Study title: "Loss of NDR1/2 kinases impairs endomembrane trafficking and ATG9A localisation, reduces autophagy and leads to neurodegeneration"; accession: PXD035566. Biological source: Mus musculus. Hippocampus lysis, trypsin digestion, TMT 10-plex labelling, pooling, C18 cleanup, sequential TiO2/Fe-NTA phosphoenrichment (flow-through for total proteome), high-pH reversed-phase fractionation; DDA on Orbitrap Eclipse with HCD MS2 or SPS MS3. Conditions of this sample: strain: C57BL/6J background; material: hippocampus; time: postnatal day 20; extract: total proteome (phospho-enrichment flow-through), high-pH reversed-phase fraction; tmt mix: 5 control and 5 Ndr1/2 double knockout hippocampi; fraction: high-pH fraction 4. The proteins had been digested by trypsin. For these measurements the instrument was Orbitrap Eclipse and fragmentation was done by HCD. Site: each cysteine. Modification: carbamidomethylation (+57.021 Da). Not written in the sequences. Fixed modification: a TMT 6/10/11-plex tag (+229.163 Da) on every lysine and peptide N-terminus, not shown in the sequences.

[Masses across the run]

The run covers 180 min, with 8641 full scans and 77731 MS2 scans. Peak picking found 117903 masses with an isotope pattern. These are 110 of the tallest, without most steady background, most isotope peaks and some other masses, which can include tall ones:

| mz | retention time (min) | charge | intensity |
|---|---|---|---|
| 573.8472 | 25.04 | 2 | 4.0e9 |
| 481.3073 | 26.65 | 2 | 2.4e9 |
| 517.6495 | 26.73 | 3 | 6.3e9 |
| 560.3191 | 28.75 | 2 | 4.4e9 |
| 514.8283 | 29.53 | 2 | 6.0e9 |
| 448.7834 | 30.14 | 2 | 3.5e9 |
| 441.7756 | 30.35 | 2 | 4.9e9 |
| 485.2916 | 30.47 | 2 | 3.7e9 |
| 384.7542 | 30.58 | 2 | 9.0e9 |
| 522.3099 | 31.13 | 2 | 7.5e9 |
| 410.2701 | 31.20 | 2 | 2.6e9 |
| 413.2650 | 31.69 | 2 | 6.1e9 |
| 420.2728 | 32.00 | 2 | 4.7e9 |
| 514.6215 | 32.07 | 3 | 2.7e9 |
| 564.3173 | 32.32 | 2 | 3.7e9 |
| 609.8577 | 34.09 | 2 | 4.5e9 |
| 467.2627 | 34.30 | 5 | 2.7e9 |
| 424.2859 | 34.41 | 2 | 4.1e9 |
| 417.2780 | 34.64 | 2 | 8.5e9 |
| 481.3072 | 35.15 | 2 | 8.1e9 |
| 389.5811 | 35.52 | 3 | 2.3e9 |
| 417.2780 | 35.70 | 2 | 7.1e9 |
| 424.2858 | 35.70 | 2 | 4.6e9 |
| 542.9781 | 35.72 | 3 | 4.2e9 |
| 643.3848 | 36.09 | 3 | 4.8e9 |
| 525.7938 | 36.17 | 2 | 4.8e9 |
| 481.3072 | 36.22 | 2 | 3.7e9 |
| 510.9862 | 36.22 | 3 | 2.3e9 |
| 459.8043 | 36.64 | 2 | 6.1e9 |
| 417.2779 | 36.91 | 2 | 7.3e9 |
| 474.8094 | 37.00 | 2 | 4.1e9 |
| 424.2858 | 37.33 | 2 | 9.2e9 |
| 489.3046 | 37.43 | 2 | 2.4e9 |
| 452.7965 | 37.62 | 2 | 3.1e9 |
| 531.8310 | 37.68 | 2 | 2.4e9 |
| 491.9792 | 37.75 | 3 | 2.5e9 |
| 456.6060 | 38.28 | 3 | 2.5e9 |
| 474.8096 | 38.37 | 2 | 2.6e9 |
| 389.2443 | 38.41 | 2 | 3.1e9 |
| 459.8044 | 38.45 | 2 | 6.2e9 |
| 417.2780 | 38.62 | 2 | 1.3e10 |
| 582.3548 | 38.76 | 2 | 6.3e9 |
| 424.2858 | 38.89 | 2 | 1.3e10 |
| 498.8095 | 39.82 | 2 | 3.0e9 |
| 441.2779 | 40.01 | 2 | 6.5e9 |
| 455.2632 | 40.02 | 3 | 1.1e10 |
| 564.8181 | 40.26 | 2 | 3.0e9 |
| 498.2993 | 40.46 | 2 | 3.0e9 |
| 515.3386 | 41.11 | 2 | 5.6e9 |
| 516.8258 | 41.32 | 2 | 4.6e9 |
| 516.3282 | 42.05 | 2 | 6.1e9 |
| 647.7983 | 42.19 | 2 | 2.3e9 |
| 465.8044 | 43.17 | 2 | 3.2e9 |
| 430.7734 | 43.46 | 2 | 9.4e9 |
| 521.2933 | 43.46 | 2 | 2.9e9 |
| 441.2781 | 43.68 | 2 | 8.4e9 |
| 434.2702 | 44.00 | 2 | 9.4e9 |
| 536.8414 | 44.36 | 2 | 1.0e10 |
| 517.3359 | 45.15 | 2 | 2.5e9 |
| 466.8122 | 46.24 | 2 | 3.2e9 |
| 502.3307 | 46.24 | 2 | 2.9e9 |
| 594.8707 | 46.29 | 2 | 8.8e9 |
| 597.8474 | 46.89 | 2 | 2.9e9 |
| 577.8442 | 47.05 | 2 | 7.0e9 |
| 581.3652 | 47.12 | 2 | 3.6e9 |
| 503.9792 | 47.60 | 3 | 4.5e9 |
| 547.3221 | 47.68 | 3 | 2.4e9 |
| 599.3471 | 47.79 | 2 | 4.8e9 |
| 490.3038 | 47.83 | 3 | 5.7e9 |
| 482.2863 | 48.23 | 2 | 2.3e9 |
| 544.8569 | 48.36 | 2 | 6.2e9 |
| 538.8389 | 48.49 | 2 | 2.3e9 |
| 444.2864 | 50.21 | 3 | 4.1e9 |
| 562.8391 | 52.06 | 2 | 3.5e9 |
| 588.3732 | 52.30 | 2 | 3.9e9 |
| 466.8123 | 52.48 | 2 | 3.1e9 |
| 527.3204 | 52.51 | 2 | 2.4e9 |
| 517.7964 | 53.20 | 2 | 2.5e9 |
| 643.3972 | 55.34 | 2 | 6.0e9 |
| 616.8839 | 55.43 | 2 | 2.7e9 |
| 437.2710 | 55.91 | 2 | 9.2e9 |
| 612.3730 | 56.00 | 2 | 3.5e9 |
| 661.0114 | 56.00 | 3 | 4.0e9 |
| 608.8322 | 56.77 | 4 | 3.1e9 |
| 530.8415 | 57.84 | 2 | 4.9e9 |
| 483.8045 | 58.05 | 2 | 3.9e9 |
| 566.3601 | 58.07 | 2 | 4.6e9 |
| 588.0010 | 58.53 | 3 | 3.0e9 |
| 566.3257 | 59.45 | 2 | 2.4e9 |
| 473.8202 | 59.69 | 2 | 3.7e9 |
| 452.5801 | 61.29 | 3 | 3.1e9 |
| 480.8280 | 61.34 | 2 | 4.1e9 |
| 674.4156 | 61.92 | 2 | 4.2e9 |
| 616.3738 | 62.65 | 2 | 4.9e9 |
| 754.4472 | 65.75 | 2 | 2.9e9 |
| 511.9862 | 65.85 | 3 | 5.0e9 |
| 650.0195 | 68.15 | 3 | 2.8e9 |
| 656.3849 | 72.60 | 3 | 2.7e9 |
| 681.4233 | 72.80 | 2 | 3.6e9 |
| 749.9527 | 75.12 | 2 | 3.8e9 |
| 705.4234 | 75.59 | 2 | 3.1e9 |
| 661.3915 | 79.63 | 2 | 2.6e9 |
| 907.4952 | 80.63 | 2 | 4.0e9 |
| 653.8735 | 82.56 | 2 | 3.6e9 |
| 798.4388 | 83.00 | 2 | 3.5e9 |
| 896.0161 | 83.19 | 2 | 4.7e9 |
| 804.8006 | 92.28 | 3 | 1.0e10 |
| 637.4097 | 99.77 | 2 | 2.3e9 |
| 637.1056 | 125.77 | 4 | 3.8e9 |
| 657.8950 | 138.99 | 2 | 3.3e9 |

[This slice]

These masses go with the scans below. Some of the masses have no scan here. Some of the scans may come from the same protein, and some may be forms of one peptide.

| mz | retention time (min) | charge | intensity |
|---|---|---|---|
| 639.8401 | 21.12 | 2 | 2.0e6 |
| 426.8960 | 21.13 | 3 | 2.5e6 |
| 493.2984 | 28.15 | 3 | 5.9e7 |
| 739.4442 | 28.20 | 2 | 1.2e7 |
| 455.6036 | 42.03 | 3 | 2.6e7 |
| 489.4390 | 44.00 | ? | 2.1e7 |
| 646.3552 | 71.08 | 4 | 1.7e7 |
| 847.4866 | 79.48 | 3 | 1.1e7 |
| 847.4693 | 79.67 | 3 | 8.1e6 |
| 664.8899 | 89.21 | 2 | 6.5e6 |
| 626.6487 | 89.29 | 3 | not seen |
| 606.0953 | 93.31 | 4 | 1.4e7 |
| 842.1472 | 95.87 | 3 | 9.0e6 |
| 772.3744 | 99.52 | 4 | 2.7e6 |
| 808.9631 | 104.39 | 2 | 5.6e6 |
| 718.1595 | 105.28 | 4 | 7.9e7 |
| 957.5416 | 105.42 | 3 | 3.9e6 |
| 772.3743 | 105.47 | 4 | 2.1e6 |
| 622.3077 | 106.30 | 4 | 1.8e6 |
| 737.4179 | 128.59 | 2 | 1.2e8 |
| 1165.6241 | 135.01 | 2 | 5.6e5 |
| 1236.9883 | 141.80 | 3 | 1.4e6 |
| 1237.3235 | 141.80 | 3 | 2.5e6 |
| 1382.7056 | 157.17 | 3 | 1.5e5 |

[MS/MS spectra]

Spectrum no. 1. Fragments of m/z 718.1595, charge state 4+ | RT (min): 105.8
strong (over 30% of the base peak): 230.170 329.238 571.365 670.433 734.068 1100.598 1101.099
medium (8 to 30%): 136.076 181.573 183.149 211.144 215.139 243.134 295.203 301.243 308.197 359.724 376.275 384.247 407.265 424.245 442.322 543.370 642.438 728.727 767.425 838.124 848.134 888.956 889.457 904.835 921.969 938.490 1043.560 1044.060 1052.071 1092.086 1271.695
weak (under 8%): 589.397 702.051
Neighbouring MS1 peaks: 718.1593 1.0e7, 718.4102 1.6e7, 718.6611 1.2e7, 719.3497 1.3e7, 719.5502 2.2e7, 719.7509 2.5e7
Peak annotations:
376.275 y1+
589.397 y3+
295.203 y3++
359.724 y4++
424.245 y5++
1052.071 y15++
1100.598 y16++
734.068 y16+++
329.238 b1+
442.322 b2+
571.365 b3+
670.433 b4+
888.956 y12-NH3++
938.490 y13-NH3++
1043.560 y15-NH3++
1092.086 y16-NH3++
301.243 a1+
543.370 a3+
642.438 a4+
183.149 int. PI-CO
211.144 int. PI
215.139 int. LE-CO
243.134 int. LE
308.197 int. PPI
407.265 int. VPPI
136.076 immonium Y
230.170 whole tag
889.457 y12-NH3++ isotope
1044.060 y15-NH3++ isotope
1101.099 y16++ isotope
Proposed peptide: VLEVPPIVYLRQEQEEEGRK (prob. 90%)
From: Cytosolic acyl coenzyme A thioester hydrolase (Acot7, Q91V12)

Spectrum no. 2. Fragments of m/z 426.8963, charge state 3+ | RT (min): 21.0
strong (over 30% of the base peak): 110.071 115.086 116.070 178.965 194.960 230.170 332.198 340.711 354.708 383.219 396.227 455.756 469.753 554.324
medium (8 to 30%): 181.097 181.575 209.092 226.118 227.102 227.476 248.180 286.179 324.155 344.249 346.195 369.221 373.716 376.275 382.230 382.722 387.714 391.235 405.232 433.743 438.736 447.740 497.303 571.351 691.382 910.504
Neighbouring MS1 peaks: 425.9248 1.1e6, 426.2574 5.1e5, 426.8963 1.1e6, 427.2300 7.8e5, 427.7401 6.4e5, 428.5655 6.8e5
Peak annotations:
116.070 y1+
571.351 b3+
286.179 b3++
354.708 b4++
405.232 b5++
469.753 b6++
226.118 y2-H2O+
227.102 y2-NH3+
324.155 y3-NH3+
497.303 b2-NH3+
554.324 b3-NH3+
691.382 b4-NH3+
346.195 b4-NH3++
396.227 b5-H2O++
110.071 immonium H
230.170 whole tag
Proposed peptide: RQGHTEPQP (prob. 99%)
From: Cytosolic acyl coenzyme A thioester hydrolase (Acot7, Q91V12)

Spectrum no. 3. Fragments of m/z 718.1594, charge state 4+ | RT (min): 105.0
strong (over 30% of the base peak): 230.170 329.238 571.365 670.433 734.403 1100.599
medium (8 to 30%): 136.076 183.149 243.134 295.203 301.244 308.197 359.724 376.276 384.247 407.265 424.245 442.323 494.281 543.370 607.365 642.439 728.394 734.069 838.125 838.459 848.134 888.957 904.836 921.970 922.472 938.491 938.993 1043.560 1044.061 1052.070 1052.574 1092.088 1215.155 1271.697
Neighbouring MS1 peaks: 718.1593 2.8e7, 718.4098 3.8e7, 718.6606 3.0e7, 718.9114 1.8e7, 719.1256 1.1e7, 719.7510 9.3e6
The same precursor as scan 1. Recurring here: that scan's b4+, y1+, y3++, y4++, y5++, y15++, y16++ and y16+++.
Peak annotations:
376.276 y1+
295.203 y3++
359.724 y4++
424.245 y5++
1052.070 y15++
1100.599 y16++
734.069 y16+++
329.238 b1+
442.323 b2+
571.365 b3+
670.433 b4+
888.957 y12-NH3++
938.491 y13-NH3++
1043.560 y15-NH3++
1092.088 y16-NH3++
301.244 a1+
543.370 a3+
642.439 a4+
243.134 int. LE
308.197 int. PPI
407.265 int. VPPI
136.076 immonium Y
230.170 whole tag
734.403 y16+++ isotope
938.993 y13-NH3++ isotope
1044.061 y15-NH3++ isotope
1052.574 y15++ isotope
Proposed peptide: VLEVPPIVYLRQEQEEEGRK (prob. 90%)
From: Cytosolic acyl coenzyme A thioester hydrolase (Acot7, Q91V12)

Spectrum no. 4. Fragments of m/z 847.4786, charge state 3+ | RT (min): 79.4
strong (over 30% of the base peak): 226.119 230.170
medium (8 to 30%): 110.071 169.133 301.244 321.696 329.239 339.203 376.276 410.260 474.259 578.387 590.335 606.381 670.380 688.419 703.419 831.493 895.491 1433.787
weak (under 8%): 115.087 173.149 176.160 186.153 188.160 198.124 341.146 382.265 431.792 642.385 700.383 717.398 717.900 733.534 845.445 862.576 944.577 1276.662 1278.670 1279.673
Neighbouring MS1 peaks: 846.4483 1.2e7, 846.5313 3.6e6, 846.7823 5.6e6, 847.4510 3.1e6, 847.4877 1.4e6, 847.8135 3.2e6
Peak annotations:
376.276 y1+
733.534 y2+
862.576 y3+
431.792 y3++
1433.787 y8+
717.398 y8++
474.259 b2+
670.380 b4+
895.491 b6+
410.260 b2-CH4SO+
606.381 b4-CH4SO+
831.493 b6-CH4SO+
944.577 b7-CH4SO+
642.385 a4+
339.203 int. PQL
230.170 whole tag
717.900 y8++ isotope
Proposed peptide: PM(+15.99)PVPQLVPETEDEKK (prob. 85%)
From: Cytosolic acyl coenzyme A thioester hydrolase (Acot7, Q91V12)

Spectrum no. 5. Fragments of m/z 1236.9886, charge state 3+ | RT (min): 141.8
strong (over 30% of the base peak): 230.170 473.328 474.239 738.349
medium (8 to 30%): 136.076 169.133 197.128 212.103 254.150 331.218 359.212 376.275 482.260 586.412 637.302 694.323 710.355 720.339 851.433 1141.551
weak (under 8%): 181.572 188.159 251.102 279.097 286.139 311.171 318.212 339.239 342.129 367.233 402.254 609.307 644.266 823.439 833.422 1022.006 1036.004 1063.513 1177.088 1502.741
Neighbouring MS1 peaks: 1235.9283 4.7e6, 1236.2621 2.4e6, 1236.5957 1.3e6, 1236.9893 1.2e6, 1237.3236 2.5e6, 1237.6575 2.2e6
Peak annotations:
376.275 y1+
473.328 y2+
586.412 y3+
359.212 b1+
474.239 b2+
637.302 b3+
738.349 b4+
851.433 b5+
1063.513 b7+
720.339 b4-H2O+
833.422 b5-H2O+
331.218 a1+
609.307 a3+
710.355 a4+
823.439 a5+
169.133 int. VP-CO
197.128 int. VP
212.103 int. PN
251.102 int. DY-CO
254.150 int. PVG
279.097 int. DY
286.139 int. GID
311.171 int. PNV
342.129 int. PDE
367.233 int. PVGI
482.260 int. PVGID
136.076 immonium Y
230.170 whole tag
Proposed peptide: EDYTIPDEYRIGPYQPNVPVGIDYVIPK (prob. 90%)
From: Matrin-3 (Matr3, Q8K310)

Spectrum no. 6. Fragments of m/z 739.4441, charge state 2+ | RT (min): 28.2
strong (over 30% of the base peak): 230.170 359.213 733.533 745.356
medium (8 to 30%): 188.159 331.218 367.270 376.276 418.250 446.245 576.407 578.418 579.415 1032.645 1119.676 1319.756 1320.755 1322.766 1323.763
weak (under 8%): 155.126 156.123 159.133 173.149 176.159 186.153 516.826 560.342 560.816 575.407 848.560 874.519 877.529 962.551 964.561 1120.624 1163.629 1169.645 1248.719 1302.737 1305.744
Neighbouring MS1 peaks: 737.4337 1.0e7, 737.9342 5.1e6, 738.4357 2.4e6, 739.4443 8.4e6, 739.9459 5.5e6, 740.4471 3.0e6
Peak annotations:
376.276 y1+
733.533 y2+
848.560 y3+
1032.645 y5+
516.826 y5++
1119.676 y6+
560.342 y6++
359.213 b1+
446.245 b2+
745.356 b5+
331.218 a1+
418.250 a2+
230.170 whole tag
Proposed peptide: ESPSDKK (prob. 99%)
From: Matrin-3 (Matr3, Q8K310)

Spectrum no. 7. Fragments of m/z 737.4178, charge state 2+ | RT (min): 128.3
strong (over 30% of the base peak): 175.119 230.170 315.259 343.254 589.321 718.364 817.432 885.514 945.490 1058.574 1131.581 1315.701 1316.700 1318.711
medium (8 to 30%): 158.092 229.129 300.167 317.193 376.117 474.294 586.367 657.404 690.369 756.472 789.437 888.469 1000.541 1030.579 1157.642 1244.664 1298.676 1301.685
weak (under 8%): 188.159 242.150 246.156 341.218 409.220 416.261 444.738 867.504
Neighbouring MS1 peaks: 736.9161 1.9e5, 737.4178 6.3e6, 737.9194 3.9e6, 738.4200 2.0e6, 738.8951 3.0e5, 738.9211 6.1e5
Peak annotations:
175.119 y1+
246.156 y2+
317.193 y3+
416.261 y4+
586.367 y6+
657.404 y7+
756.472 y8+
885.514 y9+
1000.541 y10+
1131.581 y11+
343.254 b1+
474.294 b2+
589.321 b3+
718.364 b4+
817.432 b5+
888.469 b6+
945.490 b7+
1058.574 b8+
1157.642 b9+
158.092 y1-NH3+
229.129 y2-NH3+
300.167 y3-NH3+
867.504 y9-H2O+
315.259 a1+
690.369 a4+
789.437 a5+
1030.579 a8+
242.150 int. AGI
341.218 int. VAGI
376.117 int. MDE
230.170 whole tag
Proposed peptide: LMDEVAGIVAAR (prob. 99%)
From: Cytosolic acyl coenzyme A thioester hydrolase (Acot7, Q91V12)

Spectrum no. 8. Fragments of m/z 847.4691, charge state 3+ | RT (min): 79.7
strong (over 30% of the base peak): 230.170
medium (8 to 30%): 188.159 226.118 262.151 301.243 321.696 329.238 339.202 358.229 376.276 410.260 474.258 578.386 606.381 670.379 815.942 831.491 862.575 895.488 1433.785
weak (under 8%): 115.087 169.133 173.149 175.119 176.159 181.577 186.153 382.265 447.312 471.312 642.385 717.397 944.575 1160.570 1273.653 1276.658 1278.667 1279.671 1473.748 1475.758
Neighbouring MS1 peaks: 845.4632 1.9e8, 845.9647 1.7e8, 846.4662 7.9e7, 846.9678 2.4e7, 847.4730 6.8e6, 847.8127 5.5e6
Same precursor as scan 4 and at about the same time. Shared peaks include scan 4's b2+, b4+, b6+, y1+, y3+, y8+ and y8++.
Peak annotations:
376.276 y1+
862.575 y3+
1433.785 y8+
717.397 y8++
474.258 b2+
670.379 b4+
895.488 b6+
410.260 b2-CH4SO+
606.381 b4-CH4SO+
831.491 b6-CH4SO+
944.575 b7-CH4SO+
642.385 a4+
230.170 whole tag
Proposed peptide: PM(+15.99)PVPQLVPETEDEKK (prob. 60%)
From: Cytosolic acyl coenzyme A thioester hydrolase (Acot7, Q91V12), if the peptide is right

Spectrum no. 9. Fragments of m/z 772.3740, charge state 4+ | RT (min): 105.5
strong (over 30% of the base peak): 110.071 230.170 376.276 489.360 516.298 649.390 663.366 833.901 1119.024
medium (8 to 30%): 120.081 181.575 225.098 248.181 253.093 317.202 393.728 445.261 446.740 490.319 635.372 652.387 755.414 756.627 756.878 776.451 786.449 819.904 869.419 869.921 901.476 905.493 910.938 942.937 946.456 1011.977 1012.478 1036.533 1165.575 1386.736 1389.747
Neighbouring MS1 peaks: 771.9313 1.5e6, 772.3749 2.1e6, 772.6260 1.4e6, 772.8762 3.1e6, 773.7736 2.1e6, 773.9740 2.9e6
Peak annotations:
376.276 y1+
489.360 y2+
649.390 y3+
786.449 y4+
393.728 y4++
901.476 y5+
910.938 y13++
317.202 b1+
445.261 b2+
516.298 b3+
663.366 b4+
776.451 b5+
905.493 b6+
1036.533 b7+
1165.575 b8+
833.901 b12++
869.419 b13++
942.937 b14++
635.372 a4+
225.098 int. DH-CO
253.093 int. DH
110.071 immonium H
120.081 immonium F
230.170 whole tag
869.921 b13++ isotope
Proposed peptide: SQAFIEMETREDAM(+15.99)AMVDHCLK (prob. 90%); alternatively SQAFIEMETREDAMAM(+15.99)VDHCLK (prob. 10%)
The fragments leave the site open.
From: Matrin-3 (Matr3, Q8K310)

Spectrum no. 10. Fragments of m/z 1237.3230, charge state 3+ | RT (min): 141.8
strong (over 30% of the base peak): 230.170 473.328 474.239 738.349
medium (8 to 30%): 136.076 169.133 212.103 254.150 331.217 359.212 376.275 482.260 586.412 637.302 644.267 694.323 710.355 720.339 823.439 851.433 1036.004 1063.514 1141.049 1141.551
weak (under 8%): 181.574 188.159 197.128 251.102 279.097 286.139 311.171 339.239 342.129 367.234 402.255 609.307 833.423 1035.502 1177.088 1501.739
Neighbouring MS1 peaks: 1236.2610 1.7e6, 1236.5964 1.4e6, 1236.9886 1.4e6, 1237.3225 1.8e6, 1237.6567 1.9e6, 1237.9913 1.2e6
Peak annotations:
376.275 y1+
473.328 y2+
586.412 y3+
359.212 b1+
474.239 b2+
637.302 b3+
738.349 b4+
851.433 b5+
1063.514 b7+
1035.502 b15++
1141.049 b17++
720.339 b4-H2O+
833.423 b5-H2O+
331.217 a1+
609.307 a3+
710.355 a4+
823.439 a5+
169.133 int. VP-CO
197.128 int. VP
212.103 int. PN
251.102 int. DY-CO
254.150 int. PVG
279.097 int. DY
286.139 int. GID
311.171 int. PNV
342.129 int. PDE
367.234 int. PVGI
482.260 int. PVGID
136.076 immonium Y
230.170 whole tag
1036.004 b15++ isotope
1141.551 b17++ isotope
Proposed peptide: EDYTIPDEYRIGPYQPNVPVGIDYVIPK selected as M+1 (prob. 90%)
From: Matrin-3 (Matr3, Q8K310)

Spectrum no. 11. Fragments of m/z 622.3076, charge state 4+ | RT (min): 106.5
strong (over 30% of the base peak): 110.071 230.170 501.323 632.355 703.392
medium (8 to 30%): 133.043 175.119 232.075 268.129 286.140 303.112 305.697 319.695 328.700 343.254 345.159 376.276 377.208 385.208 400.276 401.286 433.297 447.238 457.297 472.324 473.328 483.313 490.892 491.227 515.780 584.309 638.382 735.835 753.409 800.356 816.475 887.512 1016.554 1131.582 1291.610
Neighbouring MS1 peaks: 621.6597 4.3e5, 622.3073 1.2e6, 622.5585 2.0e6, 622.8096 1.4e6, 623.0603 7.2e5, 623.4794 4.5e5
Peak annotations:
175.119 y1+
401.286 y3+
472.324 y4+
632.355 y5+
703.392 y6+
816.475 y7+
887.512 y8+
1016.554 y9+
1131.582 y10+
1291.610 y11+
343.254 b1+
400.276 b2+
501.323 b3+
638.382 b4+
319.695 b4++
753.409 b5+
377.208 b5++
735.835 b11++
490.892 b11+++
800.356 b12++
483.313 b3-H2O+
447.238 b7-H2O++
473.328 a3+
232.075 int. AC
303.112 int. ACA
345.159 int. LAC
385.208 int. EALA
110.071 immonium H
133.043 immonium C(cam)
230.170 whole tag
491.227 b11+++ isotope
Proposed peptide: IGTHN(+0.98)GTFHCDEALACALLR (prob. 99%)
From: MYG1 exonuclease (Myg1, Q9JK81)

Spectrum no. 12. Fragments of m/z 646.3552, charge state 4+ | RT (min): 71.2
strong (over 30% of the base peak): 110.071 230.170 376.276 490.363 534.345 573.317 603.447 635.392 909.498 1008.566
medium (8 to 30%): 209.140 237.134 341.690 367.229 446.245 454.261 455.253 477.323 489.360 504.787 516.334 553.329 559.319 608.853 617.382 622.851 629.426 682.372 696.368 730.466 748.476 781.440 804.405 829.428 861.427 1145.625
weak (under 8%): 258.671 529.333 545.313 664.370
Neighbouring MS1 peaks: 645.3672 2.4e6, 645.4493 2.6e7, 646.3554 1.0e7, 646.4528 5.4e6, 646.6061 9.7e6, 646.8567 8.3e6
Peak annotations:
376.276 y1+
477.323 y2+
534.345 y3+
635.392 y4+
748.476 y5+
367.229 b1+
454.261 b2+
553.329 b3+
682.372 b4+
341.690 b4++
781.440 b5+
909.498 b6+
455.253 b6++
1008.566 b7+
504.787 b7++
1145.625 b8+
573.317 b8++
622.851 b9++
696.368 b10++
804.405 b12++
861.427 b13++
516.334 y3-H2O+
258.671 y3-H2O++
617.382 y4-H2O+
730.466 y5-H2O+
446.245 b6-H2O++
209.140 int. VH-CO
237.134 int. VH
110.071 immonium H
230.170 whole tag
Proposed peptide: HSVEVQVHVM(+15.99)SENILTGTK (prob. 99%)
From: Cytosolic acyl coenzyme A thioester hydrolase (Acot7, Q91V12)

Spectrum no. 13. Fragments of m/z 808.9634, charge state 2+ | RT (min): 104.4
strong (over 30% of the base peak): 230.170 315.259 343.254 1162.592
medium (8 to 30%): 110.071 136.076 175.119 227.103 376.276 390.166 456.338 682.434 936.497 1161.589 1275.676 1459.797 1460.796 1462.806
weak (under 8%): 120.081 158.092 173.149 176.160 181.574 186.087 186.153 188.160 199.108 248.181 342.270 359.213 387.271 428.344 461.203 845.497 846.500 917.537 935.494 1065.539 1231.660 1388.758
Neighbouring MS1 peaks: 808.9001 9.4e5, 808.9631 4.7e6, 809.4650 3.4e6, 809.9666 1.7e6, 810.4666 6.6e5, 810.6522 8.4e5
Peak annotations:
175.119 y1+
387.271 y3+
935.494 y8+
1161.589 y10+
343.254 b1+
456.338 b2+
682.434 b4+
845.497 b5+
158.092 y1-NH3+
315.259 a1+
428.344 a2+
390.166 int. PEY
461.203 int. PEYA
136.076 immonium Y
230.170 whole tag
Proposed peptide: LLPEYANAEIVR (prob. 99%)
From: MYG1 exonuclease (Myg1, Q9JK81)

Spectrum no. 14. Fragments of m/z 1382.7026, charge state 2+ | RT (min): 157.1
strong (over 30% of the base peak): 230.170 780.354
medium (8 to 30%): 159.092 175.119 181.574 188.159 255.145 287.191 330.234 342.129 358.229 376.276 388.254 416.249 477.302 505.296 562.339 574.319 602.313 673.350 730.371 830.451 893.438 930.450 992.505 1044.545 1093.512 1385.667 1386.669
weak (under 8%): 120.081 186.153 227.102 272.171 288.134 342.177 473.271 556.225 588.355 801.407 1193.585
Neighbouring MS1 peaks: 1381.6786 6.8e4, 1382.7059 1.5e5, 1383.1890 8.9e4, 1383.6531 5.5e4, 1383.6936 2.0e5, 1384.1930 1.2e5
Peak annotations: none made
Proposed peptide: unknown
Seems to contain ions of: GAFCDLVWSDPEDVDTWAISPR (2+, m/z 1383.16): y1+ 175.119, y2+ 272.171, b2+ 358.229, b3+ 505.296, b5+ 780.354, y7+ 830.451, b6+ 893.438, b7+ 992.505, y9+ 1044.545, y12+ 1385.667

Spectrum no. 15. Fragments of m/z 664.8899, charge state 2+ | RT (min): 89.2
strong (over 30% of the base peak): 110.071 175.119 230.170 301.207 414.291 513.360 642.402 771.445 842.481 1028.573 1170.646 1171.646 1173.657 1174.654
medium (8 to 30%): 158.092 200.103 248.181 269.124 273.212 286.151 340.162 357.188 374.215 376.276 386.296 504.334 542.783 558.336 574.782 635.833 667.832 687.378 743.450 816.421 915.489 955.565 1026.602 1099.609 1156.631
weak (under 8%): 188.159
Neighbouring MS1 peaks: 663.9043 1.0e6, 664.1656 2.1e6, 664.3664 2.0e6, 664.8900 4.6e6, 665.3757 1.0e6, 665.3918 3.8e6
Peak annotations:
175.119 y1+
374.215 y3+
558.336 y5+
687.378 y6+
816.421 y7+
915.489 y8+
1028.573 y9+
301.207 b1+
414.291 b2+
513.360 b3+
642.402 b4+
771.445 b5+
842.481 b6+
955.565 b7+
1026.602 b8+
158.092 y1-NH3+
286.151 y2-NH3+
357.188 y3-NH3+
273.212 a1+
386.296 a2+
743.450 a5+
200.103 int. AQ
230.170 whole tag
Proposed peptide: ALVEEALAQR (prob. 99%)
From: MYG1 exonuclease (Myg1, Q9JK81)

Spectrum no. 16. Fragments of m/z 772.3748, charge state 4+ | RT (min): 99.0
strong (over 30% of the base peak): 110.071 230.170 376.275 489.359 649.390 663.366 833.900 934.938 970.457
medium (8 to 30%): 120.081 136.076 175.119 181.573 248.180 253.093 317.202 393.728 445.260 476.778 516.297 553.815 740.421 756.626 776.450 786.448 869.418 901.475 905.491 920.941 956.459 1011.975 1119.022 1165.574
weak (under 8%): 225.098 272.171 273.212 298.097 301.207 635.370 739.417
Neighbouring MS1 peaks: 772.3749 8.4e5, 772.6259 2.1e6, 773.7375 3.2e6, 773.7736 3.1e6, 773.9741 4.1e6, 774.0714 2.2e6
The same precursor as scan 9, but 7 min earlier. A modification may sit on another residue here, which would move the fragments between the two sites. Recurring here: that scan's b12++, b13++, y1+, y2+, y3+, y4+, y4++ and y5+.
Peak annotations:
376.275 y1+
489.359 y2+
649.390 y3+
786.448 y4+
393.728 y4++
901.475 y5+
317.202 b1+
445.260 b2+
516.297 b3+
663.366 b4+
776.450 b5+
905.491 b6+
1165.574 b8+
833.900 b12++
869.418 b13++
934.938 b14++
970.457 b15++
635.370 a4+
225.098 int. DH-CO
253.093 int. DH
298.097 int. HC
110.071 immonium H
120.081 immonium F
230.170 whole tag
Proposed peptide: SQAFIEMETREDAMAM(+15.99)VDHCLK (prob. 98%)
From: Matrin-3 (Matr3, Q8K310)

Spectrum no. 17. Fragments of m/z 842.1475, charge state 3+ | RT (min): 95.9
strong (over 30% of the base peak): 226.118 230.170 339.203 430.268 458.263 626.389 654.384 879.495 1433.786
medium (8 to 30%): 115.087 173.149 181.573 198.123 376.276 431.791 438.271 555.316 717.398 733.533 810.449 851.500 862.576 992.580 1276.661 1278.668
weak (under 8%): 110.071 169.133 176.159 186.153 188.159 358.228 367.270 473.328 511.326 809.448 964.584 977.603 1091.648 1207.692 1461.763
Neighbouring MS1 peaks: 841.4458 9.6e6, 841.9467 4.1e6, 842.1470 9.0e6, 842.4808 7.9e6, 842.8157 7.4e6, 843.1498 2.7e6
Compared with scan 4, this peptide measures about 15.99 Da lighter. Recurring here: scan 4's y1+, y2+, y3+, y3++, y8+ and y8++. Moved by the same mass: that scan's b2+ to 458.263, b4+ to 654.384, b6+ to 879.495.
Peak annotations:
376.276 y1+
733.533 y2+
367.270 y2++
862.576 y3+
431.791 y3++
977.603 y4+
1207.692 y6+
1433.786 y8+
717.398 y8++
458.263 b2+
555.316 b3+
654.384 b4+
879.495 b6+
992.580 b7+
1091.648 b8+
430.268 a2+
626.389 a4+
851.500 a6+
964.584 a7+
198.123 int. PQ-CO
226.118 int. PQ
339.203 int. PQL
438.271 int. VPQL
230.170 whole tag
Proposed peptide: PMPVPQLVPETEDEKK (prob. 99%)
From: Cytosolic acyl coenzyme A thioester hydrolase (Acot7, Q91V12)

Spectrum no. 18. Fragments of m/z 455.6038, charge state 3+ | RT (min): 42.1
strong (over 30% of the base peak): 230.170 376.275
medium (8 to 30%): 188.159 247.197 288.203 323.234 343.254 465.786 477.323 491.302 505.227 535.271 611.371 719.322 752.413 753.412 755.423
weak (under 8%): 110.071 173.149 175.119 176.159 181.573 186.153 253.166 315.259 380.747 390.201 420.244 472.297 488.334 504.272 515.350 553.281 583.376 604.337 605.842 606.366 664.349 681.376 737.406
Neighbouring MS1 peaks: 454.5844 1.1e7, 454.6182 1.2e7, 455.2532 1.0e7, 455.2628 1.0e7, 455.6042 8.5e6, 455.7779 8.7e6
Peak annotations:
376.275 y1+
477.323 y2+
606.366 y3+
737.406 y4+
343.254 b1+
472.297 b2+
611.371 b3-NH3+
315.259 a1+
230.170 whole tag
Proposed peptide: LERMETK (prob. 99%)
From: Cytosolic acyl coenzyme A thioester hydrolase (Acot7, Q91V12)

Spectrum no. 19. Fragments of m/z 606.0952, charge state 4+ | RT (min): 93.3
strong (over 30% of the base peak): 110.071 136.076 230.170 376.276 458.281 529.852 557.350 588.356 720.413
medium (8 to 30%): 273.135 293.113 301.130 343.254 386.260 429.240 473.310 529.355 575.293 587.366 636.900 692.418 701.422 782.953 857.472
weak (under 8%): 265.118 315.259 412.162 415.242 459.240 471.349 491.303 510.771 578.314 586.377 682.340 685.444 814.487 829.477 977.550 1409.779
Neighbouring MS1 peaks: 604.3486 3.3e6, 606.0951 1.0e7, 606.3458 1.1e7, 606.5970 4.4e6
Peak annotations:
376.276 y1+
491.303 y2+
588.356 y3+
473.310 y4++
529.852 y5++
587.366 y6++
636.900 y7++
701.422 y8++
782.953 y9++
343.254 b1+
458.281 b2+
557.350 b3+
720.413 b4+
857.472 b5+
429.240 b5++
510.771 b6++
575.293 b7++
682.340 b9++
692.418 y8-H2O++
315.259 a1+
529.355 a3+
829.477 a5+
265.118 int. YE-CO
273.135 int. YH-CO
293.113 int. YE
301.130 int. YH
471.349 int. IK
586.377 int. DIK
685.444 int. VDIK
110.071 immonium H
136.076 immonium Y
230.170 whole tag
Proposed peptide: IDVYHYEVDIKPDK (prob. 99%)
From: Protein argonaute-1 (Ago1, Q8CJG1)

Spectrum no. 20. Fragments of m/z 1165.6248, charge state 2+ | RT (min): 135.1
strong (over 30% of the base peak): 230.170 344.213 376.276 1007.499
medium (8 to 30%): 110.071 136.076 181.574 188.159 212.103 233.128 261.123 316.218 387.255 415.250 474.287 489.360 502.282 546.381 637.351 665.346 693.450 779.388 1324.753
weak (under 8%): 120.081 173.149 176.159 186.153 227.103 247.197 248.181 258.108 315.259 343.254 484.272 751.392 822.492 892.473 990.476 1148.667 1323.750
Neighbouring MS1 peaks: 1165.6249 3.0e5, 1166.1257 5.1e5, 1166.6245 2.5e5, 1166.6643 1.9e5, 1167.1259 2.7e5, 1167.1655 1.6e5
Peak annotations:
376.276 y1+
489.360 y2+
546.381 y3+
693.450 y4+
822.492 y5+
1323.750 y9+
344.213 b1+
415.250 b2+
502.282 b3+
665.346 b4+
779.388 b5+
892.473 b6+
1007.499 b7+
484.272 b3-H2O+
990.476 b7-NH3+
316.218 a1+
387.255 a2+
474.287 a3+
637.351 a4+
751.392 a5+
233.128 int. PY-CO
258.108 int. QE
261.123 int. PY
120.081 immonium F
136.076 immonium Y
230.170 whole tag
1324.753 y9+ isotope
Proposed peptide: NASYNLDPYIQEFGIK (prob. 99%)
From: Protein argonaute-1 (Ago1, Q8CJG1)

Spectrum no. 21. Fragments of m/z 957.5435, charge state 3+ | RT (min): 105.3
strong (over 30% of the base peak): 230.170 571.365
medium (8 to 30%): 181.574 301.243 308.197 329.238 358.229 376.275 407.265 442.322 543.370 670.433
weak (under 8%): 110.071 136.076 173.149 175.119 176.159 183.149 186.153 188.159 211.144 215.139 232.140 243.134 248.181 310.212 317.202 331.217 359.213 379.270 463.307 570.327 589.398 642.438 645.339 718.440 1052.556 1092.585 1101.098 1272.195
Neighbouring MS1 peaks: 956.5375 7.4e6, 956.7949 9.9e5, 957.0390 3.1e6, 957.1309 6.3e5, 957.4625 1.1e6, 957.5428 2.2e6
Peak annotations:
376.275 y1+
589.398 y3+
718.440 y4+
329.238 b1+
442.322 b2+
571.365 b3+
670.433 b4+
301.243 a1+
543.370 a3+
642.438 a4+
308.197 int. PPI
310.212 int. PIV
407.265 int. VPPI
570.327 int. PPIVY
136.076 immonium Y
230.170 whole tag
Proposed peptide: VLEVPPIVYLRQEQEEEGRK selected as M+1 (prob. 85%)
From: Cytosolic acyl coenzyme A thioester hydrolase (Acot7, Q91V12)

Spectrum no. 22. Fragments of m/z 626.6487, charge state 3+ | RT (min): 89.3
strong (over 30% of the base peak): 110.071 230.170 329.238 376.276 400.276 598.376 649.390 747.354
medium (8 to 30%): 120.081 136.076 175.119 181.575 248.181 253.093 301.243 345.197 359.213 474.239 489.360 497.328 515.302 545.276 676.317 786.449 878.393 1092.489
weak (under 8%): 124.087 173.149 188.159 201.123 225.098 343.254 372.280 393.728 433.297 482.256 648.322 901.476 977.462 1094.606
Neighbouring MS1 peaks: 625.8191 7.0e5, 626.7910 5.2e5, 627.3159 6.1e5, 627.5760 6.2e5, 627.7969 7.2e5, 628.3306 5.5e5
Compared with scan 9, the neutral mass is about 1208.54 Da lighter. Recurring here: scan 9's y1+, y2+, y3+, y4+, y4++ and y5+.
Peak annotations:
376.276 y1+
489.360 y2+
649.390 y3+
786.449 y4+
393.728 y4++
901.476 y5+
359.213 b1+
474.239 b2+
545.276 b3+
676.317 b4+
747.354 b5+
878.393 b6+
977.462 b7+
1092.489 b8+
648.322 a4+
225.098 int. DH-CO
253.093 int. DH
110.071 immonium H
230.170 whole tag
Proposed peptide: EDAMAMVDHCLK (prob. 99%)
From: Matrin-3 (Matr3, Q8K310)

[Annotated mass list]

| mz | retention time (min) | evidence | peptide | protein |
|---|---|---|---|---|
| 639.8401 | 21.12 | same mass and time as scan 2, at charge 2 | RQGHTEPQP | Acot7 |
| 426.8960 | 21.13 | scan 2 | RQGHTEPQP | Acot7 |
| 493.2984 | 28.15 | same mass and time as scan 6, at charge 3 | ESPSDKK | Matr3 |
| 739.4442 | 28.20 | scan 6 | ESPSDKK | Matr3 |
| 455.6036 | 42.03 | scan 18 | LERMETK | Acot7 |
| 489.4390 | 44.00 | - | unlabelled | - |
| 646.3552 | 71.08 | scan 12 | HSVEVQVHVM(+15.99)SENILTGTK | Acot7 |
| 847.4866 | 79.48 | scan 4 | PM(+15.99)PVPQLVPETEDEKK | Acot7 |
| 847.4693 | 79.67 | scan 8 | PM(+15.99)PVPQLVPETEDEKK (uncertain) | Acot7, if the peptide is right |
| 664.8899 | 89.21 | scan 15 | ALVEEALAQR | Myg1 |
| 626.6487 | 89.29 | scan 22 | EDAMAMVDHCLK | Matr3 |
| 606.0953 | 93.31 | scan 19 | IDVYHYEVDIKPDK | Ago1 |
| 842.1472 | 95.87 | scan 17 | PMPVPQLVPETEDEKK | Acot7 |
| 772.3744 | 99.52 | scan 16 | SQAFIEMETREDAMAM(+15.99)VDHCLK | Matr3 |
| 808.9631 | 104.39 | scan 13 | LLPEYANAEIVR | Myg1 |
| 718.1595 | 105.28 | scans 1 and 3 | VLEVPPIVYLRQEQEEEGRK | Acot7 |
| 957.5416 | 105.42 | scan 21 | VLEVPPIVYLRQEQEEEGRK selected as M+1 | Acot7 |
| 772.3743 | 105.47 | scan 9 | SQAFIEMETREDAM(+15.99)AMVDHCLK (site uncertain) | Matr3 |
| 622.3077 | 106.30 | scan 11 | IGTHN(+0.98)GTFHCDEALACALLR | Myg1 |
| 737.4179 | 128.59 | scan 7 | LMDEVAGIVAAR | Acot7 |
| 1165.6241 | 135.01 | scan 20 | NASYNLDPYIQEFGIK | Ago1 |
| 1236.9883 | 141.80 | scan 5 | EDYTIPDEYRIGPYQPNVPVGIDYVIPK | Matr3 |
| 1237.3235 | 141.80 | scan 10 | EDYTIPDEYRIGPYQPNVPVGIDYVIPK selected as M+1 | Matr3 |
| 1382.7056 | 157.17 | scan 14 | unlabelled | - |

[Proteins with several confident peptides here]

- Scans 1, 2, 3, 4, 7, 12, 17, 18 and 21: 6 peptides of Cytosolic acyl coenzyme A thioester hydrolase (Acot7, Q91V12). These scans cover residues 135-153, 174-193, 200-206, 254-265, 342-357 and 373-381 of its 381 residues. Scan 8 may belong here too.
- Scans 5, 6, 9, 10, 16 and 22: 4 peptides of Matrin-3 (Matr3, Q8K310). These scans cover residues 533-554, 603-609 and 770-797 of its 846 residues.
- Scans 11, 13 and 15: 3 peptides of MYG1 exonuclease (Myg1, Q9JK81). These scans cover residues 46-77 and 243-252 of its 380 residues.
- Scans 19 and 20: 2 peptides of Protein argonaute-1 (Ago1, Q8CJG1). These scans cover residues 50-63 and 383-398 of its 857 residues.